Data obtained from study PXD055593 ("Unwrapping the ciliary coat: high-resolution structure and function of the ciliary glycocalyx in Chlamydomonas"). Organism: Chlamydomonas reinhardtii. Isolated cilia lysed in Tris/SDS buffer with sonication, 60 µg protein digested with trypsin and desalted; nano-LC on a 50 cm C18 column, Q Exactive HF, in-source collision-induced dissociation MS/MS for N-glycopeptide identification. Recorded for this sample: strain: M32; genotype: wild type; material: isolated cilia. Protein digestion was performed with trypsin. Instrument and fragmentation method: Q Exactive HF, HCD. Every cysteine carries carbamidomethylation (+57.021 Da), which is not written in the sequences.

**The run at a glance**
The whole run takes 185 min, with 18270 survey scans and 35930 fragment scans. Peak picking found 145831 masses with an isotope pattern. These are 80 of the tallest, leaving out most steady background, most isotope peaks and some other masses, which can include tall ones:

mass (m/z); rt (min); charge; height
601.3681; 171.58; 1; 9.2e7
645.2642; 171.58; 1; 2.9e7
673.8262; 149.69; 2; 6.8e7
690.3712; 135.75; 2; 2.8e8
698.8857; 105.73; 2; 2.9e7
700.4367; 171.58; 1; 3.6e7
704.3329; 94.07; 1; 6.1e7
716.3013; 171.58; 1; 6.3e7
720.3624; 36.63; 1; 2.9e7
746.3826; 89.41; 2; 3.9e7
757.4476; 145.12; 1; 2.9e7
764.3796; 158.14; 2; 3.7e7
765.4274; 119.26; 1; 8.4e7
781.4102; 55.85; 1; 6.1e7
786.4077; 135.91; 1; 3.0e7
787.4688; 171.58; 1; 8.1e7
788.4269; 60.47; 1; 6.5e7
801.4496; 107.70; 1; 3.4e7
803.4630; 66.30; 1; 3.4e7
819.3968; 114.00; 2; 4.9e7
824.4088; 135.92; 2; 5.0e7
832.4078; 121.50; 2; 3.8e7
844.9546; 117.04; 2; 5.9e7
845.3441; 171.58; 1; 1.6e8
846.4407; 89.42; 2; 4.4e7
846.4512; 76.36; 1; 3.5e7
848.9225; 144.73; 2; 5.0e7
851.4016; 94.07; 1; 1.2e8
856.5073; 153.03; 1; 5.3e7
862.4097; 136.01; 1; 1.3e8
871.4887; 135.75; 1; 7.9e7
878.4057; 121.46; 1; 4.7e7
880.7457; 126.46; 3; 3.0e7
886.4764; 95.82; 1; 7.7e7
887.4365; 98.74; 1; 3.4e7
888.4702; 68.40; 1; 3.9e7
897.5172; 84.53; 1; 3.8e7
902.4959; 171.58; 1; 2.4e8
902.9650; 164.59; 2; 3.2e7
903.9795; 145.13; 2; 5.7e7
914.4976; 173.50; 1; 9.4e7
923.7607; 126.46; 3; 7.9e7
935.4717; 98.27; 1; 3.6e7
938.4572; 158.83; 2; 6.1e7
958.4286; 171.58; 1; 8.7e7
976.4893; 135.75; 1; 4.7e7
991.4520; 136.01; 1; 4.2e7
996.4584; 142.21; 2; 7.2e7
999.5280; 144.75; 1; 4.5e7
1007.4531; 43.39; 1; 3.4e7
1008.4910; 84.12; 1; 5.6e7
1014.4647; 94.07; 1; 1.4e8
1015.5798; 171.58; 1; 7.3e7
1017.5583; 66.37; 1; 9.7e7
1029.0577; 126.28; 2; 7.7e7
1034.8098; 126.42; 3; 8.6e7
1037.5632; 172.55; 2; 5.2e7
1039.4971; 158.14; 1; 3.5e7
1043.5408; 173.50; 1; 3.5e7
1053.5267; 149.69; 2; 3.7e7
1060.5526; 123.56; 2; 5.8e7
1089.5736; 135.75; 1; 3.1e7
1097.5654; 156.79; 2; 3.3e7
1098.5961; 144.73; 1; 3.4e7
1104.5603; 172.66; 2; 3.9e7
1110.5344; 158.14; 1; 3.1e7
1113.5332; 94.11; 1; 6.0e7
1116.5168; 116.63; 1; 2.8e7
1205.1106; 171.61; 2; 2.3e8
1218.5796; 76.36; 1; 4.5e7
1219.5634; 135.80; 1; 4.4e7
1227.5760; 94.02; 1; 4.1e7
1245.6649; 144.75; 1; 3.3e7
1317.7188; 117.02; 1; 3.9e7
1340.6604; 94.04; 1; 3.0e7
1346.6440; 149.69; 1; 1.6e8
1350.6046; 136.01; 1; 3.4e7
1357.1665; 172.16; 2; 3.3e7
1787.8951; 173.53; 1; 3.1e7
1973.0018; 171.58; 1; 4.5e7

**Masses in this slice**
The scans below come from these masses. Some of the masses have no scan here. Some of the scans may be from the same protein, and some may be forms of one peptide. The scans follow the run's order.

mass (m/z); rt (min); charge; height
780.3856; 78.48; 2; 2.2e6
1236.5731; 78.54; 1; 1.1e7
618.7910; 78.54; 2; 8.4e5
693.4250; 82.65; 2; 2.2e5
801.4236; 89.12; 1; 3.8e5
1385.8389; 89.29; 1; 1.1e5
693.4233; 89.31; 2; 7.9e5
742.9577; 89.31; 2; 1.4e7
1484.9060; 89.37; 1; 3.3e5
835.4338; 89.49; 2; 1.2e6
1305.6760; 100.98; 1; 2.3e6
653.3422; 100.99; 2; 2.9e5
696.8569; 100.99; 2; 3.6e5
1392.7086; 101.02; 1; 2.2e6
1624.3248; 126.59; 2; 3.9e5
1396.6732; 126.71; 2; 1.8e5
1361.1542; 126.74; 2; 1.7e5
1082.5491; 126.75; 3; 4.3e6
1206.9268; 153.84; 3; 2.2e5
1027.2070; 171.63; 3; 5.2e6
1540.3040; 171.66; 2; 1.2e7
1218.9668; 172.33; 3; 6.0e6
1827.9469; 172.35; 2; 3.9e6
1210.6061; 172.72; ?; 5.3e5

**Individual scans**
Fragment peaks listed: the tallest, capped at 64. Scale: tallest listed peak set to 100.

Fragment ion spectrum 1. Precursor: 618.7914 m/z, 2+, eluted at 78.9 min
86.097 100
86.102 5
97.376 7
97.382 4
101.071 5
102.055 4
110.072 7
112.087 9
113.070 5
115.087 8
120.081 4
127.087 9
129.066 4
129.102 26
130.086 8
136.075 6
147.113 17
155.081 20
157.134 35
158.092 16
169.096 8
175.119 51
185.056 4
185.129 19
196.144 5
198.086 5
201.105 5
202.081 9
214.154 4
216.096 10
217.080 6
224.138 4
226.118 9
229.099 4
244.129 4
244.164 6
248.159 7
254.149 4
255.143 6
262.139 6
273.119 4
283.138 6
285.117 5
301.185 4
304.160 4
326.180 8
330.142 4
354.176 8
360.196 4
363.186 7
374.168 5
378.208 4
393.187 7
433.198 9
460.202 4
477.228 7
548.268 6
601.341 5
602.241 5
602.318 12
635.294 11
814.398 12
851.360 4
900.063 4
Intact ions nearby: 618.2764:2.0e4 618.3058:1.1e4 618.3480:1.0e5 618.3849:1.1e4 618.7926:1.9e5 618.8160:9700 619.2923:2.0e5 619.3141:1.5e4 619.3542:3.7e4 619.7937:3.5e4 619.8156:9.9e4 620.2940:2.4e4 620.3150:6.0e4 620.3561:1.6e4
Suggested sequence: LASNTDSANTDK
P(correct): 0.99
Competing matches: none close
Protein: Uncharacterized protein (CHLRE_09g392867v5, A0A2K3DCH9)
Labelled peaks: 86.10: Imm-L/I; 129.10: y1-H2O; 130.09: y1-NH3; 147.11: y1; 157.13: a2; 185.13: b2; 244.13: y2-H2O; 244.16: a3; 254.15: b3-H2O; 262.14: y2; 273.12: int(ASN); 363.19: y3; 374.17: int(ASNT); 460.20: y4-NH3; 477.23: y4; 548.27: y5; 635.29: y6; 851.36: y8

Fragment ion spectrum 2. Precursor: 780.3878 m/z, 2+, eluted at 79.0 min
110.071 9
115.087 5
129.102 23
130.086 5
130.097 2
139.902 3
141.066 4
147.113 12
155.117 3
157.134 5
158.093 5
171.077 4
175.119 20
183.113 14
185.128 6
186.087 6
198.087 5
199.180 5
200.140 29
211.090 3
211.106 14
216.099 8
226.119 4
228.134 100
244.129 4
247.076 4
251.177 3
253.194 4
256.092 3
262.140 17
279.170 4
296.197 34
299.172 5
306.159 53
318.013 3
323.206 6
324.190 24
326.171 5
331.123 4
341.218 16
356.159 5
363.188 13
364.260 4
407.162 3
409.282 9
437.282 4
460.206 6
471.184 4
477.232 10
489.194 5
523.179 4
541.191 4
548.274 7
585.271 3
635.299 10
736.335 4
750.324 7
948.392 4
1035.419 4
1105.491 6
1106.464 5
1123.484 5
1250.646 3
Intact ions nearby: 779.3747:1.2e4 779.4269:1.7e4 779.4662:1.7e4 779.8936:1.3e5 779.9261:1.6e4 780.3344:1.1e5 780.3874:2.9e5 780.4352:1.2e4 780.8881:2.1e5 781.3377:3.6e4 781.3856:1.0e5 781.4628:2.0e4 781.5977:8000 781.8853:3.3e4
Against scan 1, this peptide measures about 323.19 Da heavier. Recurring here: scan 1's y1, y2, y3, y4, y5 and y6.
Suggested sequence: INILASN[Ammonia-loss]TDSANTDK
P(correct): 0.70
Competing matches: none close
Protein: Uncharacterized protein (CHLRE_09g392867v5, A0A2K3DCH9), if the peptide is right
Labelled peaks: 129.10: y1-H2O; 130.09: y1-NH3; 147.11: y1; 157.13: int(LA-CO); 158.09: int(AN-CO); 185.13: int(LA); 186.09: int(AN); 198.09: int(NT-H2O); 200.14: a2; 211.11: b2-NH3; 216.10: int(NT); 228.13: b2; 244.13: y2-H2O; 256.09: int(ASN[Ammonia-loss]); 262.14: y2; 323.21: b3-H2O; 324.19: b3-NH3; 331.12: int(NTD); 341.22: b3; 363.19: y3; 437.28: b4-NH3; 460.21: y4-NH3; 477.23: y4; 548.27: y5; 635.30: y6; 750.32: y7; 948.39: y9; 1035.42: y10; 1106.46: y11

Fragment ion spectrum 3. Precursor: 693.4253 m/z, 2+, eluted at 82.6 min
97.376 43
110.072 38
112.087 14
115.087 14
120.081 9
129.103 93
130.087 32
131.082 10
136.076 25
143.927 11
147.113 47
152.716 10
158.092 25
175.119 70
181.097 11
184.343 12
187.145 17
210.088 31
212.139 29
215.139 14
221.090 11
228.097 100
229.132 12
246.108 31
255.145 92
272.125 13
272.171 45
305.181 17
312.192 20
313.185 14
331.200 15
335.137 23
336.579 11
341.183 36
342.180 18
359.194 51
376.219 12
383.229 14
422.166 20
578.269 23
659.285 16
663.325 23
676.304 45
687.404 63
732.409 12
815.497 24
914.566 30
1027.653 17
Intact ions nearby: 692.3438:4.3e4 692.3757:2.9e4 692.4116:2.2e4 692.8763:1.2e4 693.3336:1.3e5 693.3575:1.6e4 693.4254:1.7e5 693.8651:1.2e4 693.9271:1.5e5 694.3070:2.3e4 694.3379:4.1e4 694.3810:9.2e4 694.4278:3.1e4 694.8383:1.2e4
Suggested sequence: GSTLIVKPTIASAK
P(correct): 0.99
Competing matches: none close
Protein: Uncharacterized protein (CHLRE_09g392867v5, A0A2K3DCH9)
Labelled peaks: 129.10: y1-H2O; 130.09: y1-NH3; 147.11: y1; 228.10: b3-H2O; 246.11: b3; 305.18: y3; 312.19: int(PTI); 331.20: a4; 341.18: b4-H2O; 359.19: b4; 376.22: y4; 383.23: int(PTIA); 687.40: y7; 815.50: y8; 914.57: y9; 1027.65: y10

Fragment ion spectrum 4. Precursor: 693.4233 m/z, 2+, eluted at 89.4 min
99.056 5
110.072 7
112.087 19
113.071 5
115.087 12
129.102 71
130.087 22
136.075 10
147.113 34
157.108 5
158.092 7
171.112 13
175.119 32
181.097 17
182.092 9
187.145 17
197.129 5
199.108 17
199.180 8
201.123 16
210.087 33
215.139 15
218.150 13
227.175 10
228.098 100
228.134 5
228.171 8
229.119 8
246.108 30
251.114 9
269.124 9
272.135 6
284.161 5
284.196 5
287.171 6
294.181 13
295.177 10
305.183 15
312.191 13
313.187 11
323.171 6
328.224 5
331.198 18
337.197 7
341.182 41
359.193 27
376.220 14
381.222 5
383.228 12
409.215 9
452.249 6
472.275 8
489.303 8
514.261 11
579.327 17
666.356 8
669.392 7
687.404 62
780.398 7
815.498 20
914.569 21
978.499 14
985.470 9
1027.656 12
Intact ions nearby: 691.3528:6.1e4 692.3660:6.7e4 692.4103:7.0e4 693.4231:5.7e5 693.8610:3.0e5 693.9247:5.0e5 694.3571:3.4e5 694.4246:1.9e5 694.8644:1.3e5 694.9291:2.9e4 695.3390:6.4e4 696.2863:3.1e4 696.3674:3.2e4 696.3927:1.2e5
Same precursor as scan 3, but 7 min later. The peaks in common include scan 3's b4, y1, y3, y4, y7, y8, y9 and y10.
Suggested sequence: GSTLIVKPTIASAK
P(correct): 0.99
Competing matches: none close
Protein: Uncharacterized protein (CHLRE_09g392867v5, A0A2K3DCH9)
Labelled peaks: 129.10: y1-H2O; 130.09: y1-NH3; 147.11: y1; 171.11: int(PT-CO); 181.10: int(PT-H2O); 187.15: int(TL-CO); 197.13: int(TL-H2O); 199.11: int(PT); 199.18: int(LI-CO); 201.12: y2-NH3; 215.14: int(TL); 218.15: y2; 227.18: int(LI); 228.10: b3-H2O; 228.17: int(VK); 246.11: b3; 287.17: y3-H2O; 294.18: int(PTI-H2O); 305.18: y3; 312.19: int(PTI); 328.22: int(TLI); 331.20: a4; 341.18: b4-H2O; 359.19: b4; 376.22: y4; 383.23: int(PTIA); 472.28: b5; 489.30: y5; 669.39: y7-H2O; 687.40: y7; 815.50: y8; 914.57: y9; 1027.66: y10

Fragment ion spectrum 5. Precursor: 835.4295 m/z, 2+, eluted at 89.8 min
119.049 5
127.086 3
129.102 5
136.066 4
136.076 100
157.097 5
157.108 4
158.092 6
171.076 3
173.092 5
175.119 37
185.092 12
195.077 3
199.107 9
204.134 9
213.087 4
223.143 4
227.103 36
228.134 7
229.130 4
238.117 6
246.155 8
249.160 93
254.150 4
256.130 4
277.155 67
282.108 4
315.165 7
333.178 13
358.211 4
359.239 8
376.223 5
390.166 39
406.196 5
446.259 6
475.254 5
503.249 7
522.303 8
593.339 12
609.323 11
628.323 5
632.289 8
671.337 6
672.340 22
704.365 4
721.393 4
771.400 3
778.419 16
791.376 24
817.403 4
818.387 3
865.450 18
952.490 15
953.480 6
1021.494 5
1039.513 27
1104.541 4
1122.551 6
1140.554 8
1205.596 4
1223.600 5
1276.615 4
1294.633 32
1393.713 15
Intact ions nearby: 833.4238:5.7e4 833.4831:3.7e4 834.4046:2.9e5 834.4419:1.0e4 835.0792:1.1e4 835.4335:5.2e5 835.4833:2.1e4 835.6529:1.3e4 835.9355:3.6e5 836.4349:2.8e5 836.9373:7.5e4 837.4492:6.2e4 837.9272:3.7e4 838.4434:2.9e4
Suggested sequence: YLVATT[Dehydrated]SSSGQAYIAR
P(correct): 0.60
Competing matches: YLVAT[Dehydrated]TSSSGQAYIAR - 0.25
Protein: Uncharacterized protein (CHLRE_09g392867v5, A0A2K3DCH9)
Labelled peaks, taking the likeliest candidate: 136.08: Imm-Y; 157.10: int(TT[Dehydrated]-CO); 157.11: y1-H2O; 158.09: y1-NH3; 171.08: int(T[Dehydrated]S); 173.09: int(AT); 175.12: y1; 185.09: int(TT[Dehydrated]); 229.13: y2-NH3; 238.12: int(ATT[Dehydrated]-H2O); 246.16: y2; 249.16: a2; 256.13: int(ATT[Dehydrated]); 277.16: b2; 358.21: b3-H2O; 359.24: y3; 376.22: b3; 522.30: y4; 593.34: y5; 704.37: y6-NH3; 721.39: y6; 778.42: y7; 865.45: y8; 952.49: y9; 1021.49: y10-H2O; 1039.51: y10; 1104.54: y11-H2O; 1122.55: y11; 1205.60: y12-H2O; 1223.60: y12; 1276.62: y13-H2O; 1294.63: y13; 1393.71: y14

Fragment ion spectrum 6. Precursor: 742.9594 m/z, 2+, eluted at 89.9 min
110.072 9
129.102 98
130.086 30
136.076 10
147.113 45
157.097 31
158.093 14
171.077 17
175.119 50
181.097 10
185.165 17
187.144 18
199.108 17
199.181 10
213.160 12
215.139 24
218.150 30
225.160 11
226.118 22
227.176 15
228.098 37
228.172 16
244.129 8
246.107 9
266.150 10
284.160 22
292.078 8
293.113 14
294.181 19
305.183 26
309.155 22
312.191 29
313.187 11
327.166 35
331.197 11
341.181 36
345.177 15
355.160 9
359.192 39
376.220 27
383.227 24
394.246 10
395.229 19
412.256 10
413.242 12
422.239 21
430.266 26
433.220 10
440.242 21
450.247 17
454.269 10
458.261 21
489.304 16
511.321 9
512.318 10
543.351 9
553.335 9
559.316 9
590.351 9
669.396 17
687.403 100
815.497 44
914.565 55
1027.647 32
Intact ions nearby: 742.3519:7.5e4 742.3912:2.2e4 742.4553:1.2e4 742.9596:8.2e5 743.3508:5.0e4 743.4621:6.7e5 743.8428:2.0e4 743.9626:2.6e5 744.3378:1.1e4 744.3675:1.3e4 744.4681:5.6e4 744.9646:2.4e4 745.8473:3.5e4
Against scan 3, the neutral mass is about 99.07 Da heavier. The peaks in common include that scan's y1, y3, y4, y7, y8, y9 and y10. Shifted by that mass: scan 3's b3 to 345.18 (b4 here), b4 to 458.26 (b5 here).
Suggested sequence: VGSTLIVKPTIASAK
P(correct): 0.99
Competing matches: none close
Protein: Uncharacterized protein (CHLRE_09g392867v5, A0A2K3DCH9)
Labelled peaks: 129.10: a2; 130.09: y1-NH3; 147.11: y1; 157.10: b2; 181.10: int(PT-H2O); 185.17: int(IV-CO); 187.14: int(TL-CO); 199.11: int(PT); 199.18: int(LI-CO); 213.16: int(IV); 215.14: int(TL); 218.15: y2; 226.12: b3-H2O; 227.18: int(LI); 228.10: int(GST-H2O); 228.17: int(VK); 244.13: b3; 246.11: int(GST); 294.18: int(PTI-H2O); 305.18: y3; 312.19: int(PTI); 327.17: b4-H2O; 345.18: b4; 359.19: y4-NH3; 376.22: y4; 383.23: int(PTIA); 430.27: a5; 458.26: b5; 489.30: y5; 553.34: b6-H2O; 590.35: y6; 669.40: y7-H2O; 687.40: y7; 815.50: y8; 914.57: y9; 1027.65: y10

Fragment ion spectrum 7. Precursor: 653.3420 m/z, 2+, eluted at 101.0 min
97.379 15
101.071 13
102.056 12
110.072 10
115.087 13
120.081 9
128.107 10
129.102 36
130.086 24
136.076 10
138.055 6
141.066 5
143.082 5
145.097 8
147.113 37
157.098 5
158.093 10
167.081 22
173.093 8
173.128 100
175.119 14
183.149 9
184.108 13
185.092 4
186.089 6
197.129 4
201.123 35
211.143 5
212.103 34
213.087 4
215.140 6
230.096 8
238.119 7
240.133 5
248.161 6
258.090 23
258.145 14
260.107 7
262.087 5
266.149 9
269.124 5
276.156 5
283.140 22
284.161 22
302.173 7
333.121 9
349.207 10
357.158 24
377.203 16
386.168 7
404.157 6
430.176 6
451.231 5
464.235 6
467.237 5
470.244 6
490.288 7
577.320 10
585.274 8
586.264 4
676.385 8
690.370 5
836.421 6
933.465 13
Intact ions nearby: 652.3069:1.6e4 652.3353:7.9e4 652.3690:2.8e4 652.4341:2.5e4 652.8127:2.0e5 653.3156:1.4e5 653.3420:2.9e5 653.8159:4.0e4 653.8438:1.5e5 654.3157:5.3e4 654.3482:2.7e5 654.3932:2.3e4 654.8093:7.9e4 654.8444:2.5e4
Suggested sequence: TVTAPCVLDTTK
P(correct): 0.99
Competing matches: none close
Protein: Uncharacterized protein (CHLRE_09g392867v5, A0A2K3DCH9)
Labelled peaks: 129.10: y1-H2O; 130.09: y1-NH3; 147.11: y1; 173.13: a2; 201.12: b2; 248.16: y2; 284.16: b3-H2O; 302.17: b3; 349.21: y3; 357.16: int(PCV); 430.18: int(TAPC); 464.24: y4; 467.24: y8++; 470.24: int(PCVL); 577.32: y5; 585.27: int(PCVLD); 676.39: y6; 836.42: y7; 933.47: y8

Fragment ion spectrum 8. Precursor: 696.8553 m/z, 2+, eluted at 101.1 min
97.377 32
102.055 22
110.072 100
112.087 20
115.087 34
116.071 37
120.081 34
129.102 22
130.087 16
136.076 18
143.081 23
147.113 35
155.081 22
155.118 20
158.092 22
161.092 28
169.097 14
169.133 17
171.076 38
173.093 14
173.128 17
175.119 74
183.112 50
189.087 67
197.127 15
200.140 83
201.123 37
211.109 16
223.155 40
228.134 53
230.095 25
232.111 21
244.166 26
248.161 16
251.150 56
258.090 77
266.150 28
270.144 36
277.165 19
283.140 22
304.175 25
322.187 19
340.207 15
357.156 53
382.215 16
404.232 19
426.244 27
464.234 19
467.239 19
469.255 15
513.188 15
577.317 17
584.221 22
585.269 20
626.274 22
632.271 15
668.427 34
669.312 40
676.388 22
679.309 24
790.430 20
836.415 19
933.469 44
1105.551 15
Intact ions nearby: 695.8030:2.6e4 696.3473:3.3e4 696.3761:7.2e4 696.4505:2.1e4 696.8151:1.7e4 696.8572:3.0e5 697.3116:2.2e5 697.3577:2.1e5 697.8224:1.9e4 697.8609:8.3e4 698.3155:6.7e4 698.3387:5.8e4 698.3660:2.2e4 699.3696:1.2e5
Compared with scan 7, this peptide measures about 87.03 Da heavier. The two peak together, so the shorter may have broken off the longer in the ion source. The peaks in common include scan 7's y1, y2, y4, y5, y6, y7, y8 and y8++.
Suggested sequence: STVTAPCVLDTTK
P(correct): 0.99
Competing matches: none close
Protein: Uncharacterized protein (CHLRE_09g392867v5, A0A2K3DCH9)
Labelled peaks: 129.10: y1-H2O; 130.09: y1-NH3; 147.11: y1; 161.09: a2; 171.08: b2-H2O; 189.09: b2; 248.16: y2; 270.14: b3-H2O; 357.16: int(PCV); 464.23: y4; 467.24: y8++; 577.32: y5; 585.27: int(PCVLD); 676.39: y6; 836.42: y7; 933.47: y8; 1105.55: y10

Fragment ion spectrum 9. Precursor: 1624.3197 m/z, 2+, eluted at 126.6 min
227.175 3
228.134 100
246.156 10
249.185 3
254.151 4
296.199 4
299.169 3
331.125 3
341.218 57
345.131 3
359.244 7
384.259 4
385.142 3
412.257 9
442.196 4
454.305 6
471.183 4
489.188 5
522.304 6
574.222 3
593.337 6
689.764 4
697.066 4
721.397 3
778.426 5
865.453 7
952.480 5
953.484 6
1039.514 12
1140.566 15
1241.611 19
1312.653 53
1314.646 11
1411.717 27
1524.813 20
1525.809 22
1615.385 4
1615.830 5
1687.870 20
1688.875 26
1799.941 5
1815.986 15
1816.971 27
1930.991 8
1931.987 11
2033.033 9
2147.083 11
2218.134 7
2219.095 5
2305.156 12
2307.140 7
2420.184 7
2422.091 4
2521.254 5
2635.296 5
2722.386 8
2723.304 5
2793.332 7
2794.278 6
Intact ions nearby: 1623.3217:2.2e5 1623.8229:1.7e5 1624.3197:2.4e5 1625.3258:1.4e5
Suggested sequence: INILASNTDSAN[Deamidated]TDKYLVATTSSSGQAYIAR as its M+1 isotope
P(correct): 0.90
Competing matches: none close
Protein: Uncharacterized protein (CHLRE_09g392867v5, A0A2K3DCH9)
Labelled peaks: 227.18: int(IL); 228.13: b2; 246.16: y2; 331.13: int(NTD); 341.22: b3; 359.24: y3; 412.26: int(NILA); 454.31: b4; 522.30: y4; 593.34: y5; 721.40: y6; 778.43: y7; 865.45: y8; 952.48: y9; 953.48: y9 isotope; 1039.51: y10; 1140.57: y11; 1241.61: y12; 1312.65: y13; 1411.72: y14; 1524.81: y15; 1525.81: y15 isotope; 1687.87: y16; 1688.88: y16 isotope; 1815.99: y17; 1930.99: y18; 1931.99: y18 isotope; 2147.08: y20; 2218.13: y21; 2305.16: y22; 2420.18: y23; 2521.25: y24; 2635.30: y25; 2793.33: y27

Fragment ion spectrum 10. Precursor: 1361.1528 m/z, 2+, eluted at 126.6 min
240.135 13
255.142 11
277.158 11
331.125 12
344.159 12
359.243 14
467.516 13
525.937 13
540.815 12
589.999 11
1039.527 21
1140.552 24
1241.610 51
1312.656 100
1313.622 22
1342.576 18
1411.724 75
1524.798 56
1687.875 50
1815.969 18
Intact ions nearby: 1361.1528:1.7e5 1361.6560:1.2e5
Suggested sequence: SNTDSANTDKYLVATTSSSGQAYIAR
P(correct): 0.90
Competing matches: none close
Protein: Uncharacterized protein (CHLRE_09g392867v5, A0A2K3DCH9)
Labelled peaks: 277.16: int(YL); 331.13: int(NTD); 344.16: int(SGQA); 359.24: y3; 1039.53: y10; 1241.61: y12; 1312.66: y13; 1411.72: y14; 1524.80: y15; 1687.88: y16; 1815.97: y17

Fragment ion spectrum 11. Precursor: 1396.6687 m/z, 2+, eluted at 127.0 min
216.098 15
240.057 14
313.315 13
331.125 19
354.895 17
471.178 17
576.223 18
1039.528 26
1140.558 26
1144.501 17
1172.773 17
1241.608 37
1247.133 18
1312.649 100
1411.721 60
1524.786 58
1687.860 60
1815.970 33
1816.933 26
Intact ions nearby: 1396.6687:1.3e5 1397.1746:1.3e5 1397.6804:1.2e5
Against scan 10, this peptide measures about 71.03 Da heavier. Shared peaks include that scan's y10, y12, y13, y14, y15, y16 and y17.
Suggested sequence: ASNTDSANTDKYLVATTSSSGQAYIAR
P(correct): 0.90
Competing matches: none close
Protein: Uncharacterized protein (CHLRE_09g392867v5, A0A2K3DCH9)
Labelled peaks: 216.10: int(NT); 331.13: int(NTD); 471.18: b5-H2O; 576.22: b6; 1039.53: y10; 1140.56: y11; 1241.61: y12; 1312.65: y13; 1411.72: y14; 1524.79: y15; 1687.86: y16; 1815.97: y17

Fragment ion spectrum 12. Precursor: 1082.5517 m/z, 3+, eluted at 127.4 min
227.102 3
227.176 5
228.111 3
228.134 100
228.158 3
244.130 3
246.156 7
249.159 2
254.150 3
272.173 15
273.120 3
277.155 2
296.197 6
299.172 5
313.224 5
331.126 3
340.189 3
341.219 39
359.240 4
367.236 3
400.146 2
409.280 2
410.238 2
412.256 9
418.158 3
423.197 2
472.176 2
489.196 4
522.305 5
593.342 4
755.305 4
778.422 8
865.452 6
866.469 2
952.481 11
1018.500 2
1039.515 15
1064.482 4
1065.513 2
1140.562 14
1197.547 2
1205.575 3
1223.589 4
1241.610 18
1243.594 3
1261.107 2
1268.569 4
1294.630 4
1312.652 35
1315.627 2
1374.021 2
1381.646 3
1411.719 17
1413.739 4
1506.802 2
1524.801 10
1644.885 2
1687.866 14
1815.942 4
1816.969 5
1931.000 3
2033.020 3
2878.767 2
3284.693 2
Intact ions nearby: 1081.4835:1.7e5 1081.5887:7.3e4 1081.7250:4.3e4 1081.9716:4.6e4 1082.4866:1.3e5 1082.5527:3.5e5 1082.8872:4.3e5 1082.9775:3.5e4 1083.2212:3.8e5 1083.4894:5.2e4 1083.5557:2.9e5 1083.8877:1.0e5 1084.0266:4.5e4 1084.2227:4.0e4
Against scan 11, this peptide measures about 453.31 Da heavier. Shared peaks include scan 11's y10, y11, y12, y13, y14, y15, y16 and y17.
Suggested sequence: INILASNTDSANTDKYLVATTSSSGQAYIAR
P(correct): 0.98
Competing matches: none close
Protein: Uncharacterized protein (CHLRE_09g392867v5, A0A2K3DCH9)
Labelled peaks: 227.18: int(IL); 228.13: b2; 244.13: int(DK); 246.16: y2; 249.16: int(YL-CO); 273.12: int(ASN); 277.16: int(YL); 313.22: a3; 331.13: int(NTD); 341.22: b3; 359.24: y3; 412.26: int(NILA); 418.16: int(SNTD); 522.31: y4; 593.34: y5; 778.42: y7; 865.45: y8; 952.48: y9; 1039.52: y10; 1140.56: y11; 1223.59: y12-H2O; 1241.61: y12; 1294.63: y13-H2O; 1312.65: y13; 1411.72: y14; 1506.80: y15-H2O; 1524.80: y15; 1687.87: y16; 1815.94: y17; 1931.00: y18

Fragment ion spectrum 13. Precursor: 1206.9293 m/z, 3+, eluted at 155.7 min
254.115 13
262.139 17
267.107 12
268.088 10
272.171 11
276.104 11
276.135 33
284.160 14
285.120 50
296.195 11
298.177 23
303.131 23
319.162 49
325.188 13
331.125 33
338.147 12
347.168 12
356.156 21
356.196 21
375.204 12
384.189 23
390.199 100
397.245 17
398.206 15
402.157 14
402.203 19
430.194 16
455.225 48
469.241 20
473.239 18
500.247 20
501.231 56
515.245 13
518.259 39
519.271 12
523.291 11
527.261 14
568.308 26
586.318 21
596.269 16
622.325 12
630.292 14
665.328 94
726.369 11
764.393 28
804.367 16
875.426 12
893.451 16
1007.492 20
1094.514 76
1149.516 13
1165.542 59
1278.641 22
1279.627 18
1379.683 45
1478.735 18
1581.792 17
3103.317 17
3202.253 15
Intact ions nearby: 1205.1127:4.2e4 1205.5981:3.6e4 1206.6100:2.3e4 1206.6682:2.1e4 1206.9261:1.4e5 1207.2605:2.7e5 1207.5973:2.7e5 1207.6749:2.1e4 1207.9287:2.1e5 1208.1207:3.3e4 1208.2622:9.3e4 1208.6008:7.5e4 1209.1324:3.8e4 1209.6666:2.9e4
Suggested sequence: GSGTVALSASGACSLSSSGSTTLTVTLASDQVFQAGDK
P(correct): 0.90
Competing matches: none close
Protein: Uncharacterized protein (CHLRE_09g392867v5, A0A2K3DCH9)
Labelled peaks: 262.14: y2; 276.14: int(FQ); 285.12: b4-H2O; 303.13: b4; 319.16: y3; 331.13: int(SDQ); 375.20: int(QVF); 384.19: b5-H2O; 390.20: y4; 402.20: b5; 430.19: int(SDQV); 455.23: b6-H2O; 473.24: b6; 500.25: y5-H2O; 501.23: y5-NH3; 518.26: y5; 568.31: b7-H2O; 586.32: b7; 665.33: y6; 726.37: b9-H2O; 764.39: y7; 875.43: y8-NH3; 1007.49: y9; 1094.51: y10; 1165.54: y11; 1278.64: y12; 1379.68: y13; 1478.74: y14

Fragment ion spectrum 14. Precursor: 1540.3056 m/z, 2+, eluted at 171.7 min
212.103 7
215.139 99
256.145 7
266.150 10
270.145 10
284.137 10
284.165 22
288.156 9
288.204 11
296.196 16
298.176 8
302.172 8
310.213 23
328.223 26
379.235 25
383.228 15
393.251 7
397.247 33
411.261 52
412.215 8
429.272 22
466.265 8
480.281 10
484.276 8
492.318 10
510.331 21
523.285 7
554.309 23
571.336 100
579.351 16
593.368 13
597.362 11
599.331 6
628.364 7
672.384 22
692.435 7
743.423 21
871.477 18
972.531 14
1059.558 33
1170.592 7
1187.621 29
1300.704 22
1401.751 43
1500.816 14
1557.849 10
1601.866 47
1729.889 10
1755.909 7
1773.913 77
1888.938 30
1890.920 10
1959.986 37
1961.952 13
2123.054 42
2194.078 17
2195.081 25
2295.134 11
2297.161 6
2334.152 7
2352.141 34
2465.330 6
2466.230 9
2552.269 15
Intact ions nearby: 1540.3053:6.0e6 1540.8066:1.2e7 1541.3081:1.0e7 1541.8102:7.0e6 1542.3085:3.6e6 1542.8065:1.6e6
Suggested sequence: TLLTVSLGTAYADGDTVTLQSTQATPWLR
P(correct): 0.99
Competing matches: none close
Protein: Uncharacterized protein (CHLRE_09g392867v5, A0A2K3DCH9)
Labelled peaks: 215.14: b2; 256.15: int(PW-CO); 270.15: int(ATP); 284.14: int(PW); 288.16: int(TVS); 288.20: y2; 302.17: int(TVT); 310.21: b3-H2O; 328.22: b3; 411.26: b4-H2O; 429.27: b4; 510.33: b5-H2O; 554.31: y4-NH3; 571.34: y4; 597.36: b6-H2O; 672.38: y5; 743.42: y6; 871.48: y7; 972.53: y8; 1059.56: y9; 1170.59: y10-NH3; 1187.62: y10; 1300.70: y11; 1401.75: y12; 1500.82: y13; 1601.87: y14; 1755.91: y16-H2O; 1773.91: y16; 1888.94: y17; 1959.99: y18; 2123.05: y19; 2194.08: y20; 2195.08: y20 isotope; 2295.13: y21; 2334.15: y22-H2O; 2352.14: y22; 2552.27: y24

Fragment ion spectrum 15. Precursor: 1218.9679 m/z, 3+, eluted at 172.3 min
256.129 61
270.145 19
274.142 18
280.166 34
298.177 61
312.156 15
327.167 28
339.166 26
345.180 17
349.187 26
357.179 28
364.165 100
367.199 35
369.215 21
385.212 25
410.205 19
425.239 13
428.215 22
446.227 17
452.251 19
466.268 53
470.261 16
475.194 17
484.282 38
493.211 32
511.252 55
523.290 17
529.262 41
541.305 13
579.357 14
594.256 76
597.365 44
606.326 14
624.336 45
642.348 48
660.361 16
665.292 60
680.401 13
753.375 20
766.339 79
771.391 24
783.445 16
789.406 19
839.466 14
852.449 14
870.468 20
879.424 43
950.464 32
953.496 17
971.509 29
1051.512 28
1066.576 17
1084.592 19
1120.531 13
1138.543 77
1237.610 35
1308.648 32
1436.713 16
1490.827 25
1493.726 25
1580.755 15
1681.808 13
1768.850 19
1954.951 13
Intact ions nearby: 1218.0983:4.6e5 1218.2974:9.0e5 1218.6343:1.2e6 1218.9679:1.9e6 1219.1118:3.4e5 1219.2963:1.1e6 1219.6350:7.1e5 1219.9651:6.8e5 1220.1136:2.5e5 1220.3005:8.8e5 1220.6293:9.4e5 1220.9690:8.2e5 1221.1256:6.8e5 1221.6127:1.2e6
Suggested sequence: ATTATTIEVTLPVTSVIWSTSGGAAVSTALTATECGK as its M+2 isotope
P(correct): 0.99
Competing matches: none close
Protein: Uncharacterized protein (CHLRE_09g392867v5, A0A2K3DCH9)
Labelled peaks: 256.13: b3-H2O; 274.14: b3; 280.17: int(PVT-H2O); 298.18: int(PVT); 327.17: b4-H2O; 345.18: b4; 364.17: y3; 385.21: int(PVTS); 428.22: b5-H2O; 446.23: b5; 475.19: y4-H2O; 493.21: y4; 529.26: b6-H2O; 594.26: y5; 597.37: int(PVTSVI); 642.35: b7-H2O; 660.36: b7; 665.29: y6; 766.34: y7; 771.39: b8-H2O; 789.41: b8; 870.47: b9-H2O; 879.42: y8; 950.46: y9; 971.51: b10-H2O; 1051.51: y10; 1084.59: b11-H2O; 1120.53: y11-H2O; 1138.54: y11; 1237.61: y12; 1308.65: y13; 1436.71: y15; 1493.73: y16; 1580.76: y17; 1681.81: y18; 1768.85: y19; 1954.95: y20

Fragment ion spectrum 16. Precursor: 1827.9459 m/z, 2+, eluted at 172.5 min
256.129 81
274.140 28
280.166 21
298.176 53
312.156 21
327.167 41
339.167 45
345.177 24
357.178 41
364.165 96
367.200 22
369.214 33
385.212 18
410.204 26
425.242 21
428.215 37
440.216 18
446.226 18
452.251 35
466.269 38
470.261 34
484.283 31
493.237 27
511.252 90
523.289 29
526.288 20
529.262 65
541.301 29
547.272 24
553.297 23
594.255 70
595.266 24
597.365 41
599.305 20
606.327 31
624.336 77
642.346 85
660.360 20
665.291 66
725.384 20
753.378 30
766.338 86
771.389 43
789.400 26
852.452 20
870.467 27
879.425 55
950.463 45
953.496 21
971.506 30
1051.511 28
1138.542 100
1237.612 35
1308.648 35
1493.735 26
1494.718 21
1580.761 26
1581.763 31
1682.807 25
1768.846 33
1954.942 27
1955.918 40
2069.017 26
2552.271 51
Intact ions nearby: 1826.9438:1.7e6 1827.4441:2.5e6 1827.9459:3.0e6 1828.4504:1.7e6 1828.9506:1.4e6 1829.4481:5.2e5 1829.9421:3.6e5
Suggested sequence: ATTATTIEVTLPVTSVIWSTSGGAAVSTALTATECGK as its M+2 isotope
P(correct): 0.99
Competing matches: none close
Protein: Uncharacterized protein (CHLRE_09g392867v5, A0A2K3DCH9)
Labelled peaks: 256.13: b3-H2O; 274.14: b3; 280.17: int(PVT-H2O); 298.18: int(PVT); 327.17: b4-H2O; 345.18: b4; 364.17: y3; 428.22: b5-H2O; 446.23: b5; 529.26: b6-H2O; 547.27: b6; 594.26: y5; 597.37: int(PVTSVI); 642.35: b7-H2O; 660.36: b7; 665.29: y6; 766.34: y7; 771.39: b8-H2O; 789.40: b8; 879.43: y8; 950.46: y9; 971.51: b10-H2O; 1051.51: y10; 1138.54: y11; 1237.61: y12; 1308.65: y13; 1493.74: y16; 1580.76: y17; 1581.76: y17 isotope; 1768.85: y19

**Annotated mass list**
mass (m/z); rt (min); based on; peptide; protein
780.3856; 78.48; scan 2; INILASN[Ammonia-loss]TDSANTDK (uncertain); Uncharacterized protein (A0A2K3DCH9), if the peptide is right
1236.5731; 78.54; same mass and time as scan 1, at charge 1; LASNTDSANTDK; Uncharacterized protein (A0A2K3DCH9)
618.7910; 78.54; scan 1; LASNTDSANTDK; Uncharacterized protein (A0A2K3DCH9)
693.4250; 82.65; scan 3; GSTLIVKPTIASAK; Uncharacterized protein (A0A2K3DCH9)
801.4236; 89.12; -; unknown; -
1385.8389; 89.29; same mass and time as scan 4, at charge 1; GSTLIVKPTIASAK; Uncharacterized protein (A0A2K3DCH9)
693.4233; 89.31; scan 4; GSTLIVKPTIASAK; Uncharacterized protein (A0A2K3DCH9)
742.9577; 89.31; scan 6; VGSTLIVKPTIASAK; Uncharacterized protein (A0A2K3DCH9)
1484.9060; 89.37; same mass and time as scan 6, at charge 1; VGSTLIVKPTIASAK; Uncharacterized protein (A0A2K3DCH9)
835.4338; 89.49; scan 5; YLVATT[Dehydrated]SSSGQAYIAR (site uncertain); Uncharacterized protein (A0A2K3DCH9)
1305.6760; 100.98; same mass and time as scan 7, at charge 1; TVTAPCVLDTTK; Uncharacterized protein (A0A2K3DCH9)
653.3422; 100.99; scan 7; TVTAPCVLDTTK; Uncharacterized protein (A0A2K3DCH9)
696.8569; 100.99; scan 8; STVTAPCVLDTTK; Uncharacterized protein (A0A2K3DCH9)
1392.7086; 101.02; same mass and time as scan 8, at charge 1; STVTAPCVLDTTK; Uncharacterized protein (A0A2K3DCH9)
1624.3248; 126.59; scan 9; INILASNTDSAN[Deamidated]TDKYLVATTSSSGQAYIAR as its M+1 isotope; Uncharacterized protein (A0A2K3DCH9)
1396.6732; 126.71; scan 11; ASNTDSANTDKYLVATTSSSGQAYIAR; Uncharacterized protein (A0A2K3DCH9)
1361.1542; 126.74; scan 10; SNTDSANTDKYLVATTSSSGQAYIAR; Uncharacterized protein (A0A2K3DCH9)
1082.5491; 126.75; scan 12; INILASNTDSANTDKYLVATTSSSGQAYIAR; Uncharacterized protein (A0A2K3DCH9)
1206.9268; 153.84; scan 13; GSGTVALSASGACSLSSSGSTTLTVTLASDQVFQAGDK; Uncharacterized protein (A0A2K3DCH9)
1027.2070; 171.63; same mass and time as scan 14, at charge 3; TLLTVSLGTAYADGDTVTLQSTQATPWLR; Uncharacterized protein (A0A2K3DCH9)
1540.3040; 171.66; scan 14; TLLTVSLGTAYADGDTVTLQSTQATPWLR; Uncharacterized protein (A0A2K3DCH9)
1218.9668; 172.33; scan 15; ATTATTIEVTLPVTSVIWSTSGGAAVSTALTATECGK as its M+2 isotope; Uncharacterized protein (A0A2K3DCH9)
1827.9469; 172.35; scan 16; ATTATTIEVTLPVTSVIWSTSGGAAVSTALTATECGK as its M+2 isotope; Uncharacterized protein (A0A2K3DCH9)
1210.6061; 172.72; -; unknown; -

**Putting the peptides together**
- Scans 1, 3, 4, 5, 6, 7, 8, 9, 10, 11, 12, 13, 14, 15 and 16: 12 peptides of Uncharacterized protein (CHLRE_09g392867v5, A0A2K3DCH9). These scans cover residues 3144-3185, 3196-3247 and 3254-3322 of its 4389 residues. Scan 2 may belong here too.